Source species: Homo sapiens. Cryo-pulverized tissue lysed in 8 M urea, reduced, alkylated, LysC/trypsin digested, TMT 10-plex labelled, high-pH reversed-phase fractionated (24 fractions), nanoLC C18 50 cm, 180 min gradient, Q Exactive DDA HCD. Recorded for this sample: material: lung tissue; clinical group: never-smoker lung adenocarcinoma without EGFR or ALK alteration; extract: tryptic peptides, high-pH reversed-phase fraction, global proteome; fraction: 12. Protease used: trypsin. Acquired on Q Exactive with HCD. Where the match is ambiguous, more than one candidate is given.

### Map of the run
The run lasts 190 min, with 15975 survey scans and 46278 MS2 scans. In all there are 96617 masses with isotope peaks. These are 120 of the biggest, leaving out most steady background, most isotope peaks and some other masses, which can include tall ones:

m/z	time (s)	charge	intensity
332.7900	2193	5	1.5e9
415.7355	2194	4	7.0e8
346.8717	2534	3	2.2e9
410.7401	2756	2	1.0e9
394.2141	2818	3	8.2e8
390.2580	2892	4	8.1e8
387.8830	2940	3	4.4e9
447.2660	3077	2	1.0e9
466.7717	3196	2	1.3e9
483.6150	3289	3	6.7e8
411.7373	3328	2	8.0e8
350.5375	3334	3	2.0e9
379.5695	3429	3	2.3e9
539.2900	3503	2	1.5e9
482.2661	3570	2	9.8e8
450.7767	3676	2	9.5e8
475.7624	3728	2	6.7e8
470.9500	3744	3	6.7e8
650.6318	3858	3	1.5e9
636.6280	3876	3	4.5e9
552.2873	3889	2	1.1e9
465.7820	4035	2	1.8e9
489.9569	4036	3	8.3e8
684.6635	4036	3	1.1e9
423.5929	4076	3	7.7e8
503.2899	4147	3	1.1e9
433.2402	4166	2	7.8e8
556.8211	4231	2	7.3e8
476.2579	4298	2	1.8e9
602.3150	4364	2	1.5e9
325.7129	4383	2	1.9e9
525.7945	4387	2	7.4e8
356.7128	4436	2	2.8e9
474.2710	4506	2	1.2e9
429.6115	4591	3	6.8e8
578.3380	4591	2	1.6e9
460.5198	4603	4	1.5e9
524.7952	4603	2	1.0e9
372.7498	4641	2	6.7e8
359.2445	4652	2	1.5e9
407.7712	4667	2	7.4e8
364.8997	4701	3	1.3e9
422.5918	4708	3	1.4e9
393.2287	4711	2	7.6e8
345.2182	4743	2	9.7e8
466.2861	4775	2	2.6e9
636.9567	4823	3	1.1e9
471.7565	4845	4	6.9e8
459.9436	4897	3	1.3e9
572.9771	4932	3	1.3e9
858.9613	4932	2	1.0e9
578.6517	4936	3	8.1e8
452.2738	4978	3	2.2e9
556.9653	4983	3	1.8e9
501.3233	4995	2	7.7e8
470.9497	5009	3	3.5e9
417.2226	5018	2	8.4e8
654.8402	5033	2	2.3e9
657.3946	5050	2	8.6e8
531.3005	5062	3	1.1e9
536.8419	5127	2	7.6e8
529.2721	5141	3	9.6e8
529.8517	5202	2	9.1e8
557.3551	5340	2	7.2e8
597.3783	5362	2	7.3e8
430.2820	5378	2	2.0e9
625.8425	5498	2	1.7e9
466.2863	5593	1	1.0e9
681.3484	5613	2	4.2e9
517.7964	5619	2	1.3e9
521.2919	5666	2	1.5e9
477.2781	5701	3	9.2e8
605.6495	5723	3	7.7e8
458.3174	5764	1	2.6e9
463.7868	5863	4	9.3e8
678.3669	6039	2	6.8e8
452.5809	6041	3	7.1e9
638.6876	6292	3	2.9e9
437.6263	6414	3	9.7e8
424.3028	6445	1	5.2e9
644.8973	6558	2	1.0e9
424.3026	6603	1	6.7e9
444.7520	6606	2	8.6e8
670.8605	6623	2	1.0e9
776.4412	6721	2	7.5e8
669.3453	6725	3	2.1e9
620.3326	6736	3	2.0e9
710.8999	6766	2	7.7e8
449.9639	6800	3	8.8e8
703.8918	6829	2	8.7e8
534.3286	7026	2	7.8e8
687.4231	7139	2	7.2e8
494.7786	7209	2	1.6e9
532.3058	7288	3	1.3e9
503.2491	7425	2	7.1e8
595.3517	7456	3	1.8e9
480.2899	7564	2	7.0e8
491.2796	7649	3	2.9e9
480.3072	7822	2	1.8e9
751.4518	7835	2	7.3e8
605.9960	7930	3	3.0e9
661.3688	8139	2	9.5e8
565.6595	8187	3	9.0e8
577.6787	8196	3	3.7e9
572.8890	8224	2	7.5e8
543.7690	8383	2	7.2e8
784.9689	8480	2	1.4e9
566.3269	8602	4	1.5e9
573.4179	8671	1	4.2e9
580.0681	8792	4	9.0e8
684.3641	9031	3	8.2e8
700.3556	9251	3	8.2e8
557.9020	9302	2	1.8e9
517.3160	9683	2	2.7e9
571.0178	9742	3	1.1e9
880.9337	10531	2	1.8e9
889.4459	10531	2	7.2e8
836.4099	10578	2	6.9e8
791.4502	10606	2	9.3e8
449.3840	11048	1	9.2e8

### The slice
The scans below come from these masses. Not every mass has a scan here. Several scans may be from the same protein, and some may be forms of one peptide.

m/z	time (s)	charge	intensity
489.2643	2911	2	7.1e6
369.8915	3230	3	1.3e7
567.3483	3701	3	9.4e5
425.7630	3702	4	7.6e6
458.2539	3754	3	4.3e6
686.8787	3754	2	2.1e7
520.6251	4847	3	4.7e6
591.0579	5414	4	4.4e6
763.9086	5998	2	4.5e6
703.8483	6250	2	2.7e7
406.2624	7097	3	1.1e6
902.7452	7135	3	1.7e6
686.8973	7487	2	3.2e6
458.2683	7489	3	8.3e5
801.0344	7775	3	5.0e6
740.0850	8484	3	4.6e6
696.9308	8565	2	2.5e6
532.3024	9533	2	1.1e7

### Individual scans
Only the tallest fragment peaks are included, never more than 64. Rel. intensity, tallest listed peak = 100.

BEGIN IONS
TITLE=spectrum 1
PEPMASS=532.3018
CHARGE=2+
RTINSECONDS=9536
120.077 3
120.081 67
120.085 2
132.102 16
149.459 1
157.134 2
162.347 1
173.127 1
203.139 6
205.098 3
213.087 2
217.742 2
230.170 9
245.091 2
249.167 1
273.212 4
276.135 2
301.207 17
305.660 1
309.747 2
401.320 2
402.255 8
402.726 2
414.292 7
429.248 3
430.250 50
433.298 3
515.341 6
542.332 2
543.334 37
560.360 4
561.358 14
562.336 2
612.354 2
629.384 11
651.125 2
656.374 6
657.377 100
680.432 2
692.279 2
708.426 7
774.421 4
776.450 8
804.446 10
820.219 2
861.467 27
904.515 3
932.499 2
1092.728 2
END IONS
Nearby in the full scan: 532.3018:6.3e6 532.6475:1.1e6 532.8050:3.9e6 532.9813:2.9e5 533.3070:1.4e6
Peaks accounted for: 132.10 is y1, 203.14 is y2, 301.21 is b1, 430.25 is b2, 543.33 is b3, 657.38 is b4, 804.45 is b5, 861.47 is b6, 932.50 is b7, 273.21 is a1, 402.26 is a2, 515.34 is a3, 629.38 is a4, 776.45 is a5, 904.52 is a7, 205.10 is int. FG, 276.14 is int. FGA, 120.08 is F immonium, 230.17 is cleaved tag
Plausible peptides:
1. [+229.1629]-AELNFGAI: 99%
Source protein: Argininosuccinate lyase (ASL, P04424)

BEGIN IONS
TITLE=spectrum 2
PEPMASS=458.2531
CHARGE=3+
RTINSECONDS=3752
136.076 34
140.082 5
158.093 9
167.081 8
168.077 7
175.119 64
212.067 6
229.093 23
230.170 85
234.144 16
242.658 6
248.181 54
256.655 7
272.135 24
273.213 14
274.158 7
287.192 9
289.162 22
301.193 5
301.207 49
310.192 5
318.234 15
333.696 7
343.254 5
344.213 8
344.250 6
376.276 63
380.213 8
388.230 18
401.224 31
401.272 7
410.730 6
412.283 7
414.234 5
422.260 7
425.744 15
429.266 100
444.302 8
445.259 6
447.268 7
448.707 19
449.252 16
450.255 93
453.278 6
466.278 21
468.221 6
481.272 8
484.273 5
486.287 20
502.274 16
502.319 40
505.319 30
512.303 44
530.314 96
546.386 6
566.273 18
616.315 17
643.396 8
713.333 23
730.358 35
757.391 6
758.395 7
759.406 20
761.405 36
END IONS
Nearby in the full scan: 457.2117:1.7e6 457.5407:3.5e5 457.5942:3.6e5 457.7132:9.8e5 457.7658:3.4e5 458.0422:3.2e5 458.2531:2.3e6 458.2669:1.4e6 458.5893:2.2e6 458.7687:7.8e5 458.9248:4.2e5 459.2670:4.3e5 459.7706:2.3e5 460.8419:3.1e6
Peaks accounted for: 175.12 is y1, 289.16 is y2, 388.23 is y3, 502.27 is y4, 616.32 is y5, 730.36 is y6, 301.21 is b1, 429.27 is b2, 530.31 is b3, 643.40 is b4, 158.09 is y1-NH3, 272.14 is y2-NH3, 713.33 is y6-NH3, 512.30 is b3-H2O, 273.21 is a1, 401.27 is a2, 502.32 is a3, 229.09 is int. NN, 230.17 is cleaved tag
Plausible peptides:
1. [+229.1629]-AQTLNNNVNR: 99%
Source protein: Laminin subunit alpha-3 (LAMA3, Q16787)

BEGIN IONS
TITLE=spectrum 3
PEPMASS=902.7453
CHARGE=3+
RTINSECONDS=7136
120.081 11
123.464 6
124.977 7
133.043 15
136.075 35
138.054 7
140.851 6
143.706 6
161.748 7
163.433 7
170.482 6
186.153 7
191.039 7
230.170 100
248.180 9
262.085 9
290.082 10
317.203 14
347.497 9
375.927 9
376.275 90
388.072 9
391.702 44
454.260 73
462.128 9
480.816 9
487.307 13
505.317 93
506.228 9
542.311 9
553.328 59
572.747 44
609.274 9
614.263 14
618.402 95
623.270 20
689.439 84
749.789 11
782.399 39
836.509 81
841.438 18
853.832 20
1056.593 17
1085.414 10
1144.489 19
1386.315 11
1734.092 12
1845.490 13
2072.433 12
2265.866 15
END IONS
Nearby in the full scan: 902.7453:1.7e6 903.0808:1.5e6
Peaks accounted for: 376.28 is y1, 505.32 is y2, 618.40 is y3, 689.44 is y4, 836.51 is y5, 1056.59 is y7, 317.20 is b1, 454.26 is b2, 553.33 is b3, 782.40 is b6, 391.70 is b6²⁺, 1144.49 is b9, 572.75 is b9²⁺, 623.27 is b10²⁺, 853.83 is b14²⁺, 487.31 is y2-H2O, 506.23 is b8-H2O²⁺, 614.26 is b10-H2O²⁺, 262.09 is int. TC[+57.0215], 290.08 is int. C[+57.0215]E, 462.13 is int. C[+57.0215]EDG, 120.08 is F immonium, 133.04 is C(cam) immonium, 136.08 is Y immonium, 230.17 is cleaved tag
Plausible peptides:
1. [+229.1629]-SHVGGDSC[+57.0215]DTC[+57.0215]EDGYFALEK[+229.1629] isolated at M+1: 99%
Source protein: Laminin subunit alpha-3 (LAMA3, Q16787)

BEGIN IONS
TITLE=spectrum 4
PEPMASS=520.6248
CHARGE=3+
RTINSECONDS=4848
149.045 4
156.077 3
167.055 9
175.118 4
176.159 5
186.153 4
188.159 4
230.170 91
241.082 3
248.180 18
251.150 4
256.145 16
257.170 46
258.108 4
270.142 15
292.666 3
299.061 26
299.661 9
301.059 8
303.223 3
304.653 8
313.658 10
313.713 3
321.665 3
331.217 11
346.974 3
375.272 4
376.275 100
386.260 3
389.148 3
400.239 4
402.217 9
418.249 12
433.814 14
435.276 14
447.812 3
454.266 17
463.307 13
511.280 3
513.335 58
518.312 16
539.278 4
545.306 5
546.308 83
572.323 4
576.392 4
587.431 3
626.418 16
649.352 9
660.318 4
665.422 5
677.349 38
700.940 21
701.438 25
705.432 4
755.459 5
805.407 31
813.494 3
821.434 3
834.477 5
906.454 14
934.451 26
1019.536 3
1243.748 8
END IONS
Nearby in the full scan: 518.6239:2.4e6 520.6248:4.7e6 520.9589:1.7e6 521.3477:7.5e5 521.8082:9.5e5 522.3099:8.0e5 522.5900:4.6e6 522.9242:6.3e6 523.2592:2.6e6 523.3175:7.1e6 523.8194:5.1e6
Peaks accounted for: 376.28 is y1, 513.34 is y2, 257.17 is y2²⁺, 626.42 is y3, 313.71 is y3²⁺, 755.46 is y4, 331.22 is b1, 418.25 is b2, 546.31 is b3, 677.35 is b4, 805.41 is b5, 934.45 is b6, 400.24 is b2-H2O, 660.32 is b4-NH3, 303.22 is a1, 518.31 is a3, 649.35 is a4, 906.45 is a6, 251.15 is int. LH, 258.11 is int. QE, 389.15 is int. MQE, 230.17 is cleaved tag
Plausible peptides:
1. [+229.1629]-TSQMQELHK[+229.1629]: 99%
Source protein: U4/U6 small nuclear ribonucleoprotein Prp4 (PRPF4, O43172)

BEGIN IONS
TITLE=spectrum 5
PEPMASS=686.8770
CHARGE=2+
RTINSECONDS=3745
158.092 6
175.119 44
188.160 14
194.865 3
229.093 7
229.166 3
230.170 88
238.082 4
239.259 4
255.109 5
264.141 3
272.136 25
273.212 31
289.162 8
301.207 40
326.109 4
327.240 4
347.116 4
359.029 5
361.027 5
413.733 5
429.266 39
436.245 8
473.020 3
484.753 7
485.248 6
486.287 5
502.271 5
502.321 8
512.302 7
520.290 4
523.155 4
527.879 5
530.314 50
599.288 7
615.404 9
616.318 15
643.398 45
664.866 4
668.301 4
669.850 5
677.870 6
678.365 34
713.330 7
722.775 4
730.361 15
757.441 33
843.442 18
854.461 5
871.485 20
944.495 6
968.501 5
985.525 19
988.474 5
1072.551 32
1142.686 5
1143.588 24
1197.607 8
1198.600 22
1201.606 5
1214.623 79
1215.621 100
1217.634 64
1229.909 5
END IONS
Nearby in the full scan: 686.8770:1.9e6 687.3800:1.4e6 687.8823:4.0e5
The same neutral mass as scan 2, at another charge and at about the same time. The peaks in common include that scan's b2, b3, b4, y1, y2, y4, y5 and y6.
Peaks accounted for: 175.12 is y1, 289.16 is y2, 502.27 is y4, 616.32 is y5, 730.36 is y6, 843.44 is y7, 944.50 is y8, 1072.55 is y9, 301.21 is b1, 429.27 is b2, 530.31 is b3, 643.40 is b4, 757.44 is b5, 871.49 is b6, 985.53 is b7, 158.09 is y1-NH3, 272.14 is y2-NH3, 485.25 is y4-NH3, 599.29 is y5-NH3, 713.33 is y6-NH3, 512.30 is b3-H2O, 854.46 is b6-NH3, 968.50 is b7-NH3, 273.21 is a1, 502.32 is a3, 615.40 is a4, 677.87 is p-H2O²⁺, 678.37 is p-NH3²⁺, 229.09 is int. NN, 230.17 is cleaved tag
Plausible peptides:
1. [+229.1629]-AQTLNNNVNR: 99%
Source protein: Laminin subunit alpha-3 (LAMA3, Q16787)

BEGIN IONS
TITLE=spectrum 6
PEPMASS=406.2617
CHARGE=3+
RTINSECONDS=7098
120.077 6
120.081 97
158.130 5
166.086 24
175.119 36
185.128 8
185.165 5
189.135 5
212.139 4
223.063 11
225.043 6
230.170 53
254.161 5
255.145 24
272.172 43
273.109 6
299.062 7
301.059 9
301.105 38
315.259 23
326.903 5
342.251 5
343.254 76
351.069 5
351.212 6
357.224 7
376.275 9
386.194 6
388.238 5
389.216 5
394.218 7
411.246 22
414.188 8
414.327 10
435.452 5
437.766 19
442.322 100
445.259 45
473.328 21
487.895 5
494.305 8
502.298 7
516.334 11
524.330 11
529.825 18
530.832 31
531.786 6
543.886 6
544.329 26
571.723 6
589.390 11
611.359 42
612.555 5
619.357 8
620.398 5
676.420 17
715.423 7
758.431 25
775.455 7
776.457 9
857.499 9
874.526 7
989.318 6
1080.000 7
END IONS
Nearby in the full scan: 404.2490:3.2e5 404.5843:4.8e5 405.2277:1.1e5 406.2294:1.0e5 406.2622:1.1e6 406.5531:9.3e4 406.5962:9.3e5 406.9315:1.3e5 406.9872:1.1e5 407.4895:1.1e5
Peaks accounted for: 175.12 is y1, 272.17 is y2, 775.46 is y6, 874.53 is y7, 437.77 is y7²⁺, 343.25 is b1, 442.32 is b2, 589.39 is b3, 676.42 is b4, 254.16 is y2-H2O, 255.15 is y2-NH3, 411.25 is y3-NH3, 524.33 is y4-NH3, 611.36 is y5-NH3, 758.43 is y6-NH3, 857.50 is y7-NH3, 315.26 is a1, 414.33 is a2, 357.22 is int. SIR, 120.08 is F immonium, 230.17 is cleaved tag
Plausible peptides:
1. [+229.1629]-LVFSIRPR: 98%
Source protein: Laminin subunit alpha-3 (LAMA3, Q16787)

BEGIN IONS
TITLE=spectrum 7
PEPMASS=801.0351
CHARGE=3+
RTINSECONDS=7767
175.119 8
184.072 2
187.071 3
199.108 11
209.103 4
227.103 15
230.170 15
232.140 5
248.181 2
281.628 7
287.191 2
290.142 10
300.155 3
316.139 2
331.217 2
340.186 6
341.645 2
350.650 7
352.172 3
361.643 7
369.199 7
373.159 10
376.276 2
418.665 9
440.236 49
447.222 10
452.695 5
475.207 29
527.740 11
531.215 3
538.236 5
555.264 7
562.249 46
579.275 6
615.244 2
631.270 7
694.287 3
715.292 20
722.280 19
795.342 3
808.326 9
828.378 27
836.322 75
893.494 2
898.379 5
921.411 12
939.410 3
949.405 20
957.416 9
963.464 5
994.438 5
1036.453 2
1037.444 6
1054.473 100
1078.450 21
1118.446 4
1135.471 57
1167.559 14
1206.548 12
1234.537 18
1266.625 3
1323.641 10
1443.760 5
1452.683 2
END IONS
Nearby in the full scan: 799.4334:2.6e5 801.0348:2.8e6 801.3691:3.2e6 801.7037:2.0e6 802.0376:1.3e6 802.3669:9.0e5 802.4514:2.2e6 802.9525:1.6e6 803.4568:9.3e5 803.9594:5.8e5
Peaks accounted for: 175.12 is y1, 232.14 is y2, 369.20 is y3, 440.24 is y4, 555.26 is y5, 715.29 is y6, 828.38 is y7, 957.42 is y8, 1054.47 is y9, 527.74 is y9²⁺, 1167.56 is y10, 1266.63 is y11, 1323.64 is y12, 1452.68 is y13, 287.19 is b1, 447.22 is b2, 562.25 is b3, 722.28 is b4, 836.32 is b5, 949.41 is b6, 1078.45 is b7, 1135.47 is b8, 1234.54 is b9, 352.17 is y3-NH3, 538.24 is y5-NH3, 939.41 is y8-H2O, 1036.45 is y9-H2O, 1037.44 is y9-NH3, 1118.45 is b8-NH3, 694.29 is a4, 808.33 is a5, 921.41 is a6, 1206.55 is a9, 187.07 is int. EG, 199.11 is int. PE-CO, 209.10 is int. AH, 227.10 is int. PE, 300.16 is int. LEG, 340.19 is int. LPE, 615.24 is int. PEIC[+57.0215]D, 230.17 is cleaved tag
Plausible peptides:
1. [+229.1629]-GC[+57.0215]DC[+57.0215]NLEGVLPEIC[+57.0215]DAHGR: 99%
Source protein: Laminin subunit alpha-3 (LAMA3, Q16787)

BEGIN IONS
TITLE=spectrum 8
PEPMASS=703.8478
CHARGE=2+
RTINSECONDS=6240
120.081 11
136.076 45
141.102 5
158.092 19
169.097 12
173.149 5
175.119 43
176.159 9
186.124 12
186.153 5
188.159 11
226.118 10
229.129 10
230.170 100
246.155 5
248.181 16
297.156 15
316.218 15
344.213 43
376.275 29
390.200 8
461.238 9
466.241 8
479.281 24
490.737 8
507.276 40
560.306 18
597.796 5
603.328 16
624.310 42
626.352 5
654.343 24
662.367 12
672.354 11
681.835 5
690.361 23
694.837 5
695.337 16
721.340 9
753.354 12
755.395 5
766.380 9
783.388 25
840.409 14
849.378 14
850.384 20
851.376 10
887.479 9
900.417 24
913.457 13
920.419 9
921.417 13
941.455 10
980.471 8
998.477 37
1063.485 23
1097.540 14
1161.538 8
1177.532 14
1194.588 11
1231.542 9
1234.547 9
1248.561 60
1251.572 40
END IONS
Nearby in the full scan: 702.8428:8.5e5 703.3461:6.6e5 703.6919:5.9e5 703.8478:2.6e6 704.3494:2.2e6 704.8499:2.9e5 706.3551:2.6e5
Peaks accounted for: 175.12 is y1, 246.16 is y2, 466.24 is y4, 624.31 is y6, 753.35 is y7, 900.42 is y8, 1063.49 is y9, 344.21 is b1, 507.28 is b2, 654.34 is b3, 783.39 is b4, 840.41 is b5, 941.46 is b6, 998.48 is b7, 1161.54 is b8, 158.09 is y1-NH3, 229.13 is y2-NH3, 980.47 is b7-H2O, 316.22 is a1, 479.28 is a2, 626.35 is a3, 755.40 is a4, 913.46 is a6, 694.84 is p-H2O²⁺, 695.34 is p-NH3²⁺, 120.08 is F immonium, 136.08 is Y immonium, 230.17 is cleaved tag
Plausible peptides:
1. [+229.1629]-NYFEGTGYAR: 99%
Source protein: Laminin subunit alpha-3 (LAMA3, Q16787)

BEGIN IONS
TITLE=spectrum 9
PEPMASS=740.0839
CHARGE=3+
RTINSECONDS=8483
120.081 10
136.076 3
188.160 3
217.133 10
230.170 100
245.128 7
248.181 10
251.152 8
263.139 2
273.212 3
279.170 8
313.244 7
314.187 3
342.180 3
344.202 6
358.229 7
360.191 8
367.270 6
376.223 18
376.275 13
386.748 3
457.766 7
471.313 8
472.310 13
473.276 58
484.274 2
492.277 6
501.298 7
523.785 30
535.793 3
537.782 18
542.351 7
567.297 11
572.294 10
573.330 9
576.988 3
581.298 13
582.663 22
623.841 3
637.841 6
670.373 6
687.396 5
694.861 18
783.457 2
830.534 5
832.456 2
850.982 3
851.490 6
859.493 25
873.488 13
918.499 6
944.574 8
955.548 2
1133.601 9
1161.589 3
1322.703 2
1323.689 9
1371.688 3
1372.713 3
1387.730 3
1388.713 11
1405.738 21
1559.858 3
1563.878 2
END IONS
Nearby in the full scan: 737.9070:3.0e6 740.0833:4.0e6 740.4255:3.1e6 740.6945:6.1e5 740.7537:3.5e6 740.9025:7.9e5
Peaks accounted for: 279.17 is y2, 376.22 is y3, 473.28 is y4, 830.53 is y5, 944.57 is y6, 501.30 is b2, 251.15 is b2²⁺, 687.40 is b4, 344.20 is b4²⁺, 457.77 is b7²⁺, 537.78 is b8²⁺, 1161.59 is b9, 581.30 is b9²⁺, 637.84 is b10²⁺, 1388.71 is b11, 694.86 is b11²⁺, 873.49 is b12²⁺, 484.27 is b2-NH3, 670.37 is b4-NH3, 783.46 is b5-NH3, 572.29 is b9-H2O²⁺, 1371.69 is b11-NH3, 217.13 is int. PF-CO, 245.13 is int. PF, 342.18 is int. PPF, 472.31 is int. NK[+229.1629], 120.08 is F immonium, 230.17 is cleaved tag
Plausible peptides:
1. [+229.1629]-RDVSLGGC[+57.0215]SLNK[+229.1629]PPFL: 99%
Source protein: Laminin subunit alpha-3 (LAMA3, Q16787)

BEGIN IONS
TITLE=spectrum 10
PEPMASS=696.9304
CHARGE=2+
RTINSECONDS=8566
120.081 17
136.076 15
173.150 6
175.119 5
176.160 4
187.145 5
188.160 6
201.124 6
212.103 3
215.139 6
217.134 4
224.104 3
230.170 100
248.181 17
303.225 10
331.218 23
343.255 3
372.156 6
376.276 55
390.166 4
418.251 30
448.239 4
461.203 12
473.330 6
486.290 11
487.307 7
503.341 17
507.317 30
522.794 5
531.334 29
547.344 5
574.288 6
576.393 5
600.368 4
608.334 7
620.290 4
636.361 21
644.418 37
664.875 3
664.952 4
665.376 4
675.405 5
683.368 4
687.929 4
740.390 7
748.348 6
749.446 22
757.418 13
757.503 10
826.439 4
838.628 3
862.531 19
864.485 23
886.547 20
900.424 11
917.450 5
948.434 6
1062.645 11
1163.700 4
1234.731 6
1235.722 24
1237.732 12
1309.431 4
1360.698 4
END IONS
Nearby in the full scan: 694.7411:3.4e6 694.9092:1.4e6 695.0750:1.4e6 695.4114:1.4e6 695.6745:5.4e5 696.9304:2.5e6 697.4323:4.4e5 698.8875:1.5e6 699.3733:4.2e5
Peaks accounted for: 376.28 is y1, 507.32 is y2, 636.36 is y3, 749.45 is y4, 862.53 is y5, 1062.65 is y7, 331.22 is b1, 418.25 is b2, 531.33 is b3, 644.42 is b4, 757.50 is b5, 886.55 is b6, 303.23 is a1, 503.34 is a3, 687.93 is p-H2O²⁺, 201.12 is int. SI, 230.17 is cleaved tag
Plausible peptides:
1. [+229.1629]-TSIILEMK[+229.1629]: 99%
Source protein: SH3 domain-binding protein 4 (SH3BP4, Q9P0V3)

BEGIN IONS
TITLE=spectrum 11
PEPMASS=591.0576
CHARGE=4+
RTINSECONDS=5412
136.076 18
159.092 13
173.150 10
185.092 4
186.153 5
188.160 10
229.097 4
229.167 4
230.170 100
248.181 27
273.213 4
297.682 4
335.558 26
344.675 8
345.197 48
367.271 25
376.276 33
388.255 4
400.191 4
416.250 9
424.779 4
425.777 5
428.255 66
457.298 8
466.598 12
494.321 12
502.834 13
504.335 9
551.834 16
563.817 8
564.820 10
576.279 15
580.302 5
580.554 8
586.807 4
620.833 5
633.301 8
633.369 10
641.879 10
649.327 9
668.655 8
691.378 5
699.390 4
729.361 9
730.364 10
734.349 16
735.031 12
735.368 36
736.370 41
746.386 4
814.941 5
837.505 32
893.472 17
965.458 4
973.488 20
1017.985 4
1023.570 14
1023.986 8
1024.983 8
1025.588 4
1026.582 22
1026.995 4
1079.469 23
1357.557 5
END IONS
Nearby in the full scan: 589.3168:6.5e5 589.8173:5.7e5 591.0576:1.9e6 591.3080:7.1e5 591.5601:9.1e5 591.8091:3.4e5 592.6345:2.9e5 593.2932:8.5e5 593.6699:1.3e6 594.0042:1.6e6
Peaks accounted for: 376.28 is y1, 367.27 is y2²⁺, 424.78 is y3²⁺, 502.83 is y4²⁺, 335.56 is y4³⁺, 641.88 is y6²⁺, 428.26 is y6³⁺, 699.39 is y7²⁺, 466.60 is y7³⁺, 893.47 is y11²⁺, 973.49 is y12²⁺, 649.33 is y12³⁺, 416.25 is b1, 576.28 is b2, 633.30 is b3, 734.35 is b4, 1079.47 is b7, 1357.56 is b9, 494.32 is y4-NH3²⁺, 551.83 is y5-NH3²⁺, 633.37 is y6-NH3²⁺, 388.26 is a1, 586.81 is p-NH3⁴⁺, 136.08 is Y immonium, 159.09 is W immonium, 230.17 is cleaved tag
Plausible peptides:
1. [+229.1629]-WC[+57.0215]GTTEDYDRDK[+229.1629]K[+229.1629]: 99%
Source protein: 72 kDa type IV collagenase (MMP2, P08253)

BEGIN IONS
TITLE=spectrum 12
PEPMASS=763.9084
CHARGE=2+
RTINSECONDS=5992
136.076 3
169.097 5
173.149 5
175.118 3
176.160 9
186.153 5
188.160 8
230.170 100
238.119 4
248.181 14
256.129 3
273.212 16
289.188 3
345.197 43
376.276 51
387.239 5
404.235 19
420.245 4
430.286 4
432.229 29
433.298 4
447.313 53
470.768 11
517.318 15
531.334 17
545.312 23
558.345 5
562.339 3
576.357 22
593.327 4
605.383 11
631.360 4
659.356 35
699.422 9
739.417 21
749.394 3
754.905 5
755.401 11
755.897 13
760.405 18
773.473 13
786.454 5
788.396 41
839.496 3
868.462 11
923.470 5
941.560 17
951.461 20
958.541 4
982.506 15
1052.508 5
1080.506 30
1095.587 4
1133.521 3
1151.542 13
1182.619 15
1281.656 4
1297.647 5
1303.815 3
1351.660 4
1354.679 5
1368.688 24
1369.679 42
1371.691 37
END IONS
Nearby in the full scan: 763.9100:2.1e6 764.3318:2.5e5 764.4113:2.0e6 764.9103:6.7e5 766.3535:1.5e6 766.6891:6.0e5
Peaks accounted for: 376.28 is y1, 447.31 is y2, 576.36 is y3, 739.42 is y4, 868.46 is y5, 982.51 is y6, 1095.59 is y7, 1182.62 is y8, 345.20 is b1, 432.23 is b2, 545.31 is b3, 659.36 is b4, 788.40 is b5, 951.46 is b6, 1080.51 is b7, 1151.54 is b8, 430.29 is y2-NH3, 558.35 is y3-H2O, 1133.52 is b8-H2O, 404.24 is a2, 517.32 is a3, 631.36 is a4, 760.41 is a5, 923.47 is a6, 1052.51 is a7, 754.91 is p-H2O²⁺, 755.40 is p-NH3²⁺, 136.08 is Y immonium, 230.17 is cleaved tag, 755.90 is p-NH3²⁺ iso1
Plausible peptides:
1. [+229.1629]-DSLNEYEAK[+229.1629]: 99%
Source protein: Laminin subunit alpha-3 (LAMA3, Q16787)

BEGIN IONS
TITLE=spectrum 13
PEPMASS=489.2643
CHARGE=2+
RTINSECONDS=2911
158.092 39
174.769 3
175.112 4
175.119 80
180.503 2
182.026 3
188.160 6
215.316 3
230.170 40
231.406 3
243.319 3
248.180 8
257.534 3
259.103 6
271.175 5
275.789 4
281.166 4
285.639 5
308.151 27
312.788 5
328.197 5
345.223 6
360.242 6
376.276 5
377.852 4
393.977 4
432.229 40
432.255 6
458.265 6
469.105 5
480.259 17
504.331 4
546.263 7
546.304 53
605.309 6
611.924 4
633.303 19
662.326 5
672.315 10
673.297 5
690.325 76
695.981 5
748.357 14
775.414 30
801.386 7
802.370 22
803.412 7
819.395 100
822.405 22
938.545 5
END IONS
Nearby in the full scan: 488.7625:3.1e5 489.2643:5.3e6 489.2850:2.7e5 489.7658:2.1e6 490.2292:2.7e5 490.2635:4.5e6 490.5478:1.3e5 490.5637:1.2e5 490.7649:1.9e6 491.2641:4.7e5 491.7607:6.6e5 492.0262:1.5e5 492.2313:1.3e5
Peaks accounted for: 175.12 is y1, 345.22 is y3, 432.26 is y4, 546.30 is y5, 432.23 is b2, 633.30 is b4, 690.33 is b5, 803.41 is b6, 158.09 is y1-NH3, 271.18 is y2-NH3, 328.20 is y3-NH3, 672.32 is b5-H2O, 673.30 is b5-NH3, 605.31 is a4, 662.33 is a5, 775.41 is a6, 480.26 is p-H2O²⁺, 259.10 is int. NSG, 230.17 is cleaved tag
Plausible peptides:
1. [+229.1629]-SDNSGLR: 98%
Source protein: Laminin subunit alpha-3 (LAMA3, Q16787)

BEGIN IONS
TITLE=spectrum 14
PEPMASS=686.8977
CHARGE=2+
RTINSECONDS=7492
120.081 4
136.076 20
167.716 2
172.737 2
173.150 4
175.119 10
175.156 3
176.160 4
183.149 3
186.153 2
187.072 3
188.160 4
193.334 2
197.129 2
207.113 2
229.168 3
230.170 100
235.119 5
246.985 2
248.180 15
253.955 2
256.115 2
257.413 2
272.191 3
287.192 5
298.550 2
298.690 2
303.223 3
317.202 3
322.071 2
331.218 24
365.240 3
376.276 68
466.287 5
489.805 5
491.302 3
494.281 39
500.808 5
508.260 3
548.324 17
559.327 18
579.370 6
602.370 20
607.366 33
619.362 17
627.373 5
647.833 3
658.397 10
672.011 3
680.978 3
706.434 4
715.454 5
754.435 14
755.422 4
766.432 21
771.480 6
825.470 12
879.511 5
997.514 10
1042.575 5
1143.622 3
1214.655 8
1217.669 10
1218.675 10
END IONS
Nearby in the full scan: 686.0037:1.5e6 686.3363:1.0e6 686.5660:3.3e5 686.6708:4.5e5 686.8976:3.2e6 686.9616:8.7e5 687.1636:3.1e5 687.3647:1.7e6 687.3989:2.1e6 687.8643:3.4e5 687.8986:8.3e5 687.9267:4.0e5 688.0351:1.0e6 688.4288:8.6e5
Peaks accounted for: 376.28 is y1, 491.30 is y2, 548.32 is y3, 619.36 is y4, 766.43 is y5, 879.51 is y6, 1042.58 is y7, 331.22 is b1, 494.28 is b2, 607.37 is b3, 754.44 is b4, 825.47 is b5, 997.51 is b7, 303.22 is a1, 466.29 is a2, 579.37 is a3, 120.08 is F immonium, 136.08 is Y immonium, 230.17 is cleaved tag
Plausible peptides:
1. [+229.1629]-TYIFAGDK[+229.1629]: 99%
Source protein: 72 kDa type IV collagenase (MMP2, P08253)

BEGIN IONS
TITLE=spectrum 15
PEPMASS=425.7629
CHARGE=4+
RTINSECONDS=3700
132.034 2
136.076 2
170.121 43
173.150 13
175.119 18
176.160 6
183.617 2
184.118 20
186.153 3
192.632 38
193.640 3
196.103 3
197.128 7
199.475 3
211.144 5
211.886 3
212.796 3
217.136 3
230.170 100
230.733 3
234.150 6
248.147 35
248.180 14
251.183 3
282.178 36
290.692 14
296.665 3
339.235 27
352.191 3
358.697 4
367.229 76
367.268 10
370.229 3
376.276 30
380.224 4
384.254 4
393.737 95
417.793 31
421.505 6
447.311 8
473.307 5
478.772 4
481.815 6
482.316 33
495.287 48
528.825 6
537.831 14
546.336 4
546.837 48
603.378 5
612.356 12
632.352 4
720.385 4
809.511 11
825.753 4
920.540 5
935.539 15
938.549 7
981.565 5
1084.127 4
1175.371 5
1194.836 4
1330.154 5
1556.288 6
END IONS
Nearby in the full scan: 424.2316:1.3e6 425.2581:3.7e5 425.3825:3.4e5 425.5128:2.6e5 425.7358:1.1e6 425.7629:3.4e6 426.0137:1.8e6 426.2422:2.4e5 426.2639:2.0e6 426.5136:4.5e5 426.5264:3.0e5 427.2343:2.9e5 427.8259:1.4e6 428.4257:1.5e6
Peaks accounted for: 376.28 is y1, 367.27 is y2²⁺, 417.79 is y3²⁺, 482.32 is y4²⁺, 546.84 is y5²⁺, 603.38 is y6²⁺, 367.23 is b1, 184.12 is b1²⁺, 495.29 is b2, 248.15 is b2²⁺, 473.31 is y4-H2O²⁺, 537.83 is y5-H2O²⁺, 720.39 is b4-NH3, 339.24 is a1, 421.51 is p-NH3⁴⁺, 230.17 is cleaved tag
Plausible peptides:
1. [+229.1629]-HQLEETK[+229.1629]K[+229.1629]: 99%
Source protein: Oxysterol-binding protein 1 (OSBP, P22059)

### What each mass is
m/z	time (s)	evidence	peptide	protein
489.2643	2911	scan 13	[+229.1629]-SDNSGLR	LAMA3
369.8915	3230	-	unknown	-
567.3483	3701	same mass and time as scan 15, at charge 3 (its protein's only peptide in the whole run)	[+229.1629]-HQLEETK[+229.1629]K[+229.1629]	OSBP (rests on one peptide)
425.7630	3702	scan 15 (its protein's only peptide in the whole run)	[+229.1629]-HQLEETK[+229.1629]K[+229.1629]	OSBP (rests on one peptide)
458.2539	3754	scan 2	[+229.1629]-AQTLNNNVNR	LAMA3
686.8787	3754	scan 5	[+229.1629]-AQTLNNNVNR	LAMA3
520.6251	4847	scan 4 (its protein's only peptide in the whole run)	[+229.1629]-TSQMQELHK[+229.1629]	PRPF4 (rests on one peptide)
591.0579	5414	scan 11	[+229.1629]-WC[+57.0215]GTTEDYDRDK[+229.1629]K[+229.1629]	MMP2
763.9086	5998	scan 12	[+229.1629]-DSLNEYEAK[+229.1629]	LAMA3
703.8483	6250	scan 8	[+229.1629]-NYFEGTGYAR	LAMA3
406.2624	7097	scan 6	[+229.1629]-LVFSIRPR	LAMA3
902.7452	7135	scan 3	[+229.1629]-SHVGGDSC[+57.0215]DTC[+57.0215]EDGYFALEK[+229.1629] isolated at M+1	LAMA3
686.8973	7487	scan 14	[+229.1629]-TYIFAGDK[+229.1629]	MMP2
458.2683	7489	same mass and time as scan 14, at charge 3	[+229.1629]-TYIFAGDK[+229.1629]	MMP2
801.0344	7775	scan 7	[+229.1629]-GC[+57.0215]DC[+57.0215]NLEGVLPEIC[+57.0215]DAHGR	LAMA3
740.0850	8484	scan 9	[+229.1629]-RDVSLGGC[+57.0215]SLNK[+229.1629]PPFL	LAMA3
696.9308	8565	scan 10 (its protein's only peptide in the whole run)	[+229.1629]-TSIILEMK[+229.1629]	SH3BP4 (rests on one peptide)
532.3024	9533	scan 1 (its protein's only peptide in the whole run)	[+229.1629]-AELNFGAI	ASL (rests on one peptide)

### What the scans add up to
- Scans 2, 3, 5, 6, 7, 8, 9, 12 and 13: 8 peptides of Laminin subunit alpha-3 (LAMA3, Q16787). These scans cover residues 490-508, 656-675, 1916-1925, 2026-2034, 2601-2610, 2855-2861, 2920-2935 and 3182-3189 of its 3333 residues.
- Scans 11 and 14: 2 peptides of 72 kDa type IV collagenase (MMP2, P08253). These scans cover residues 316-328 and 580-587 of its 660 residues.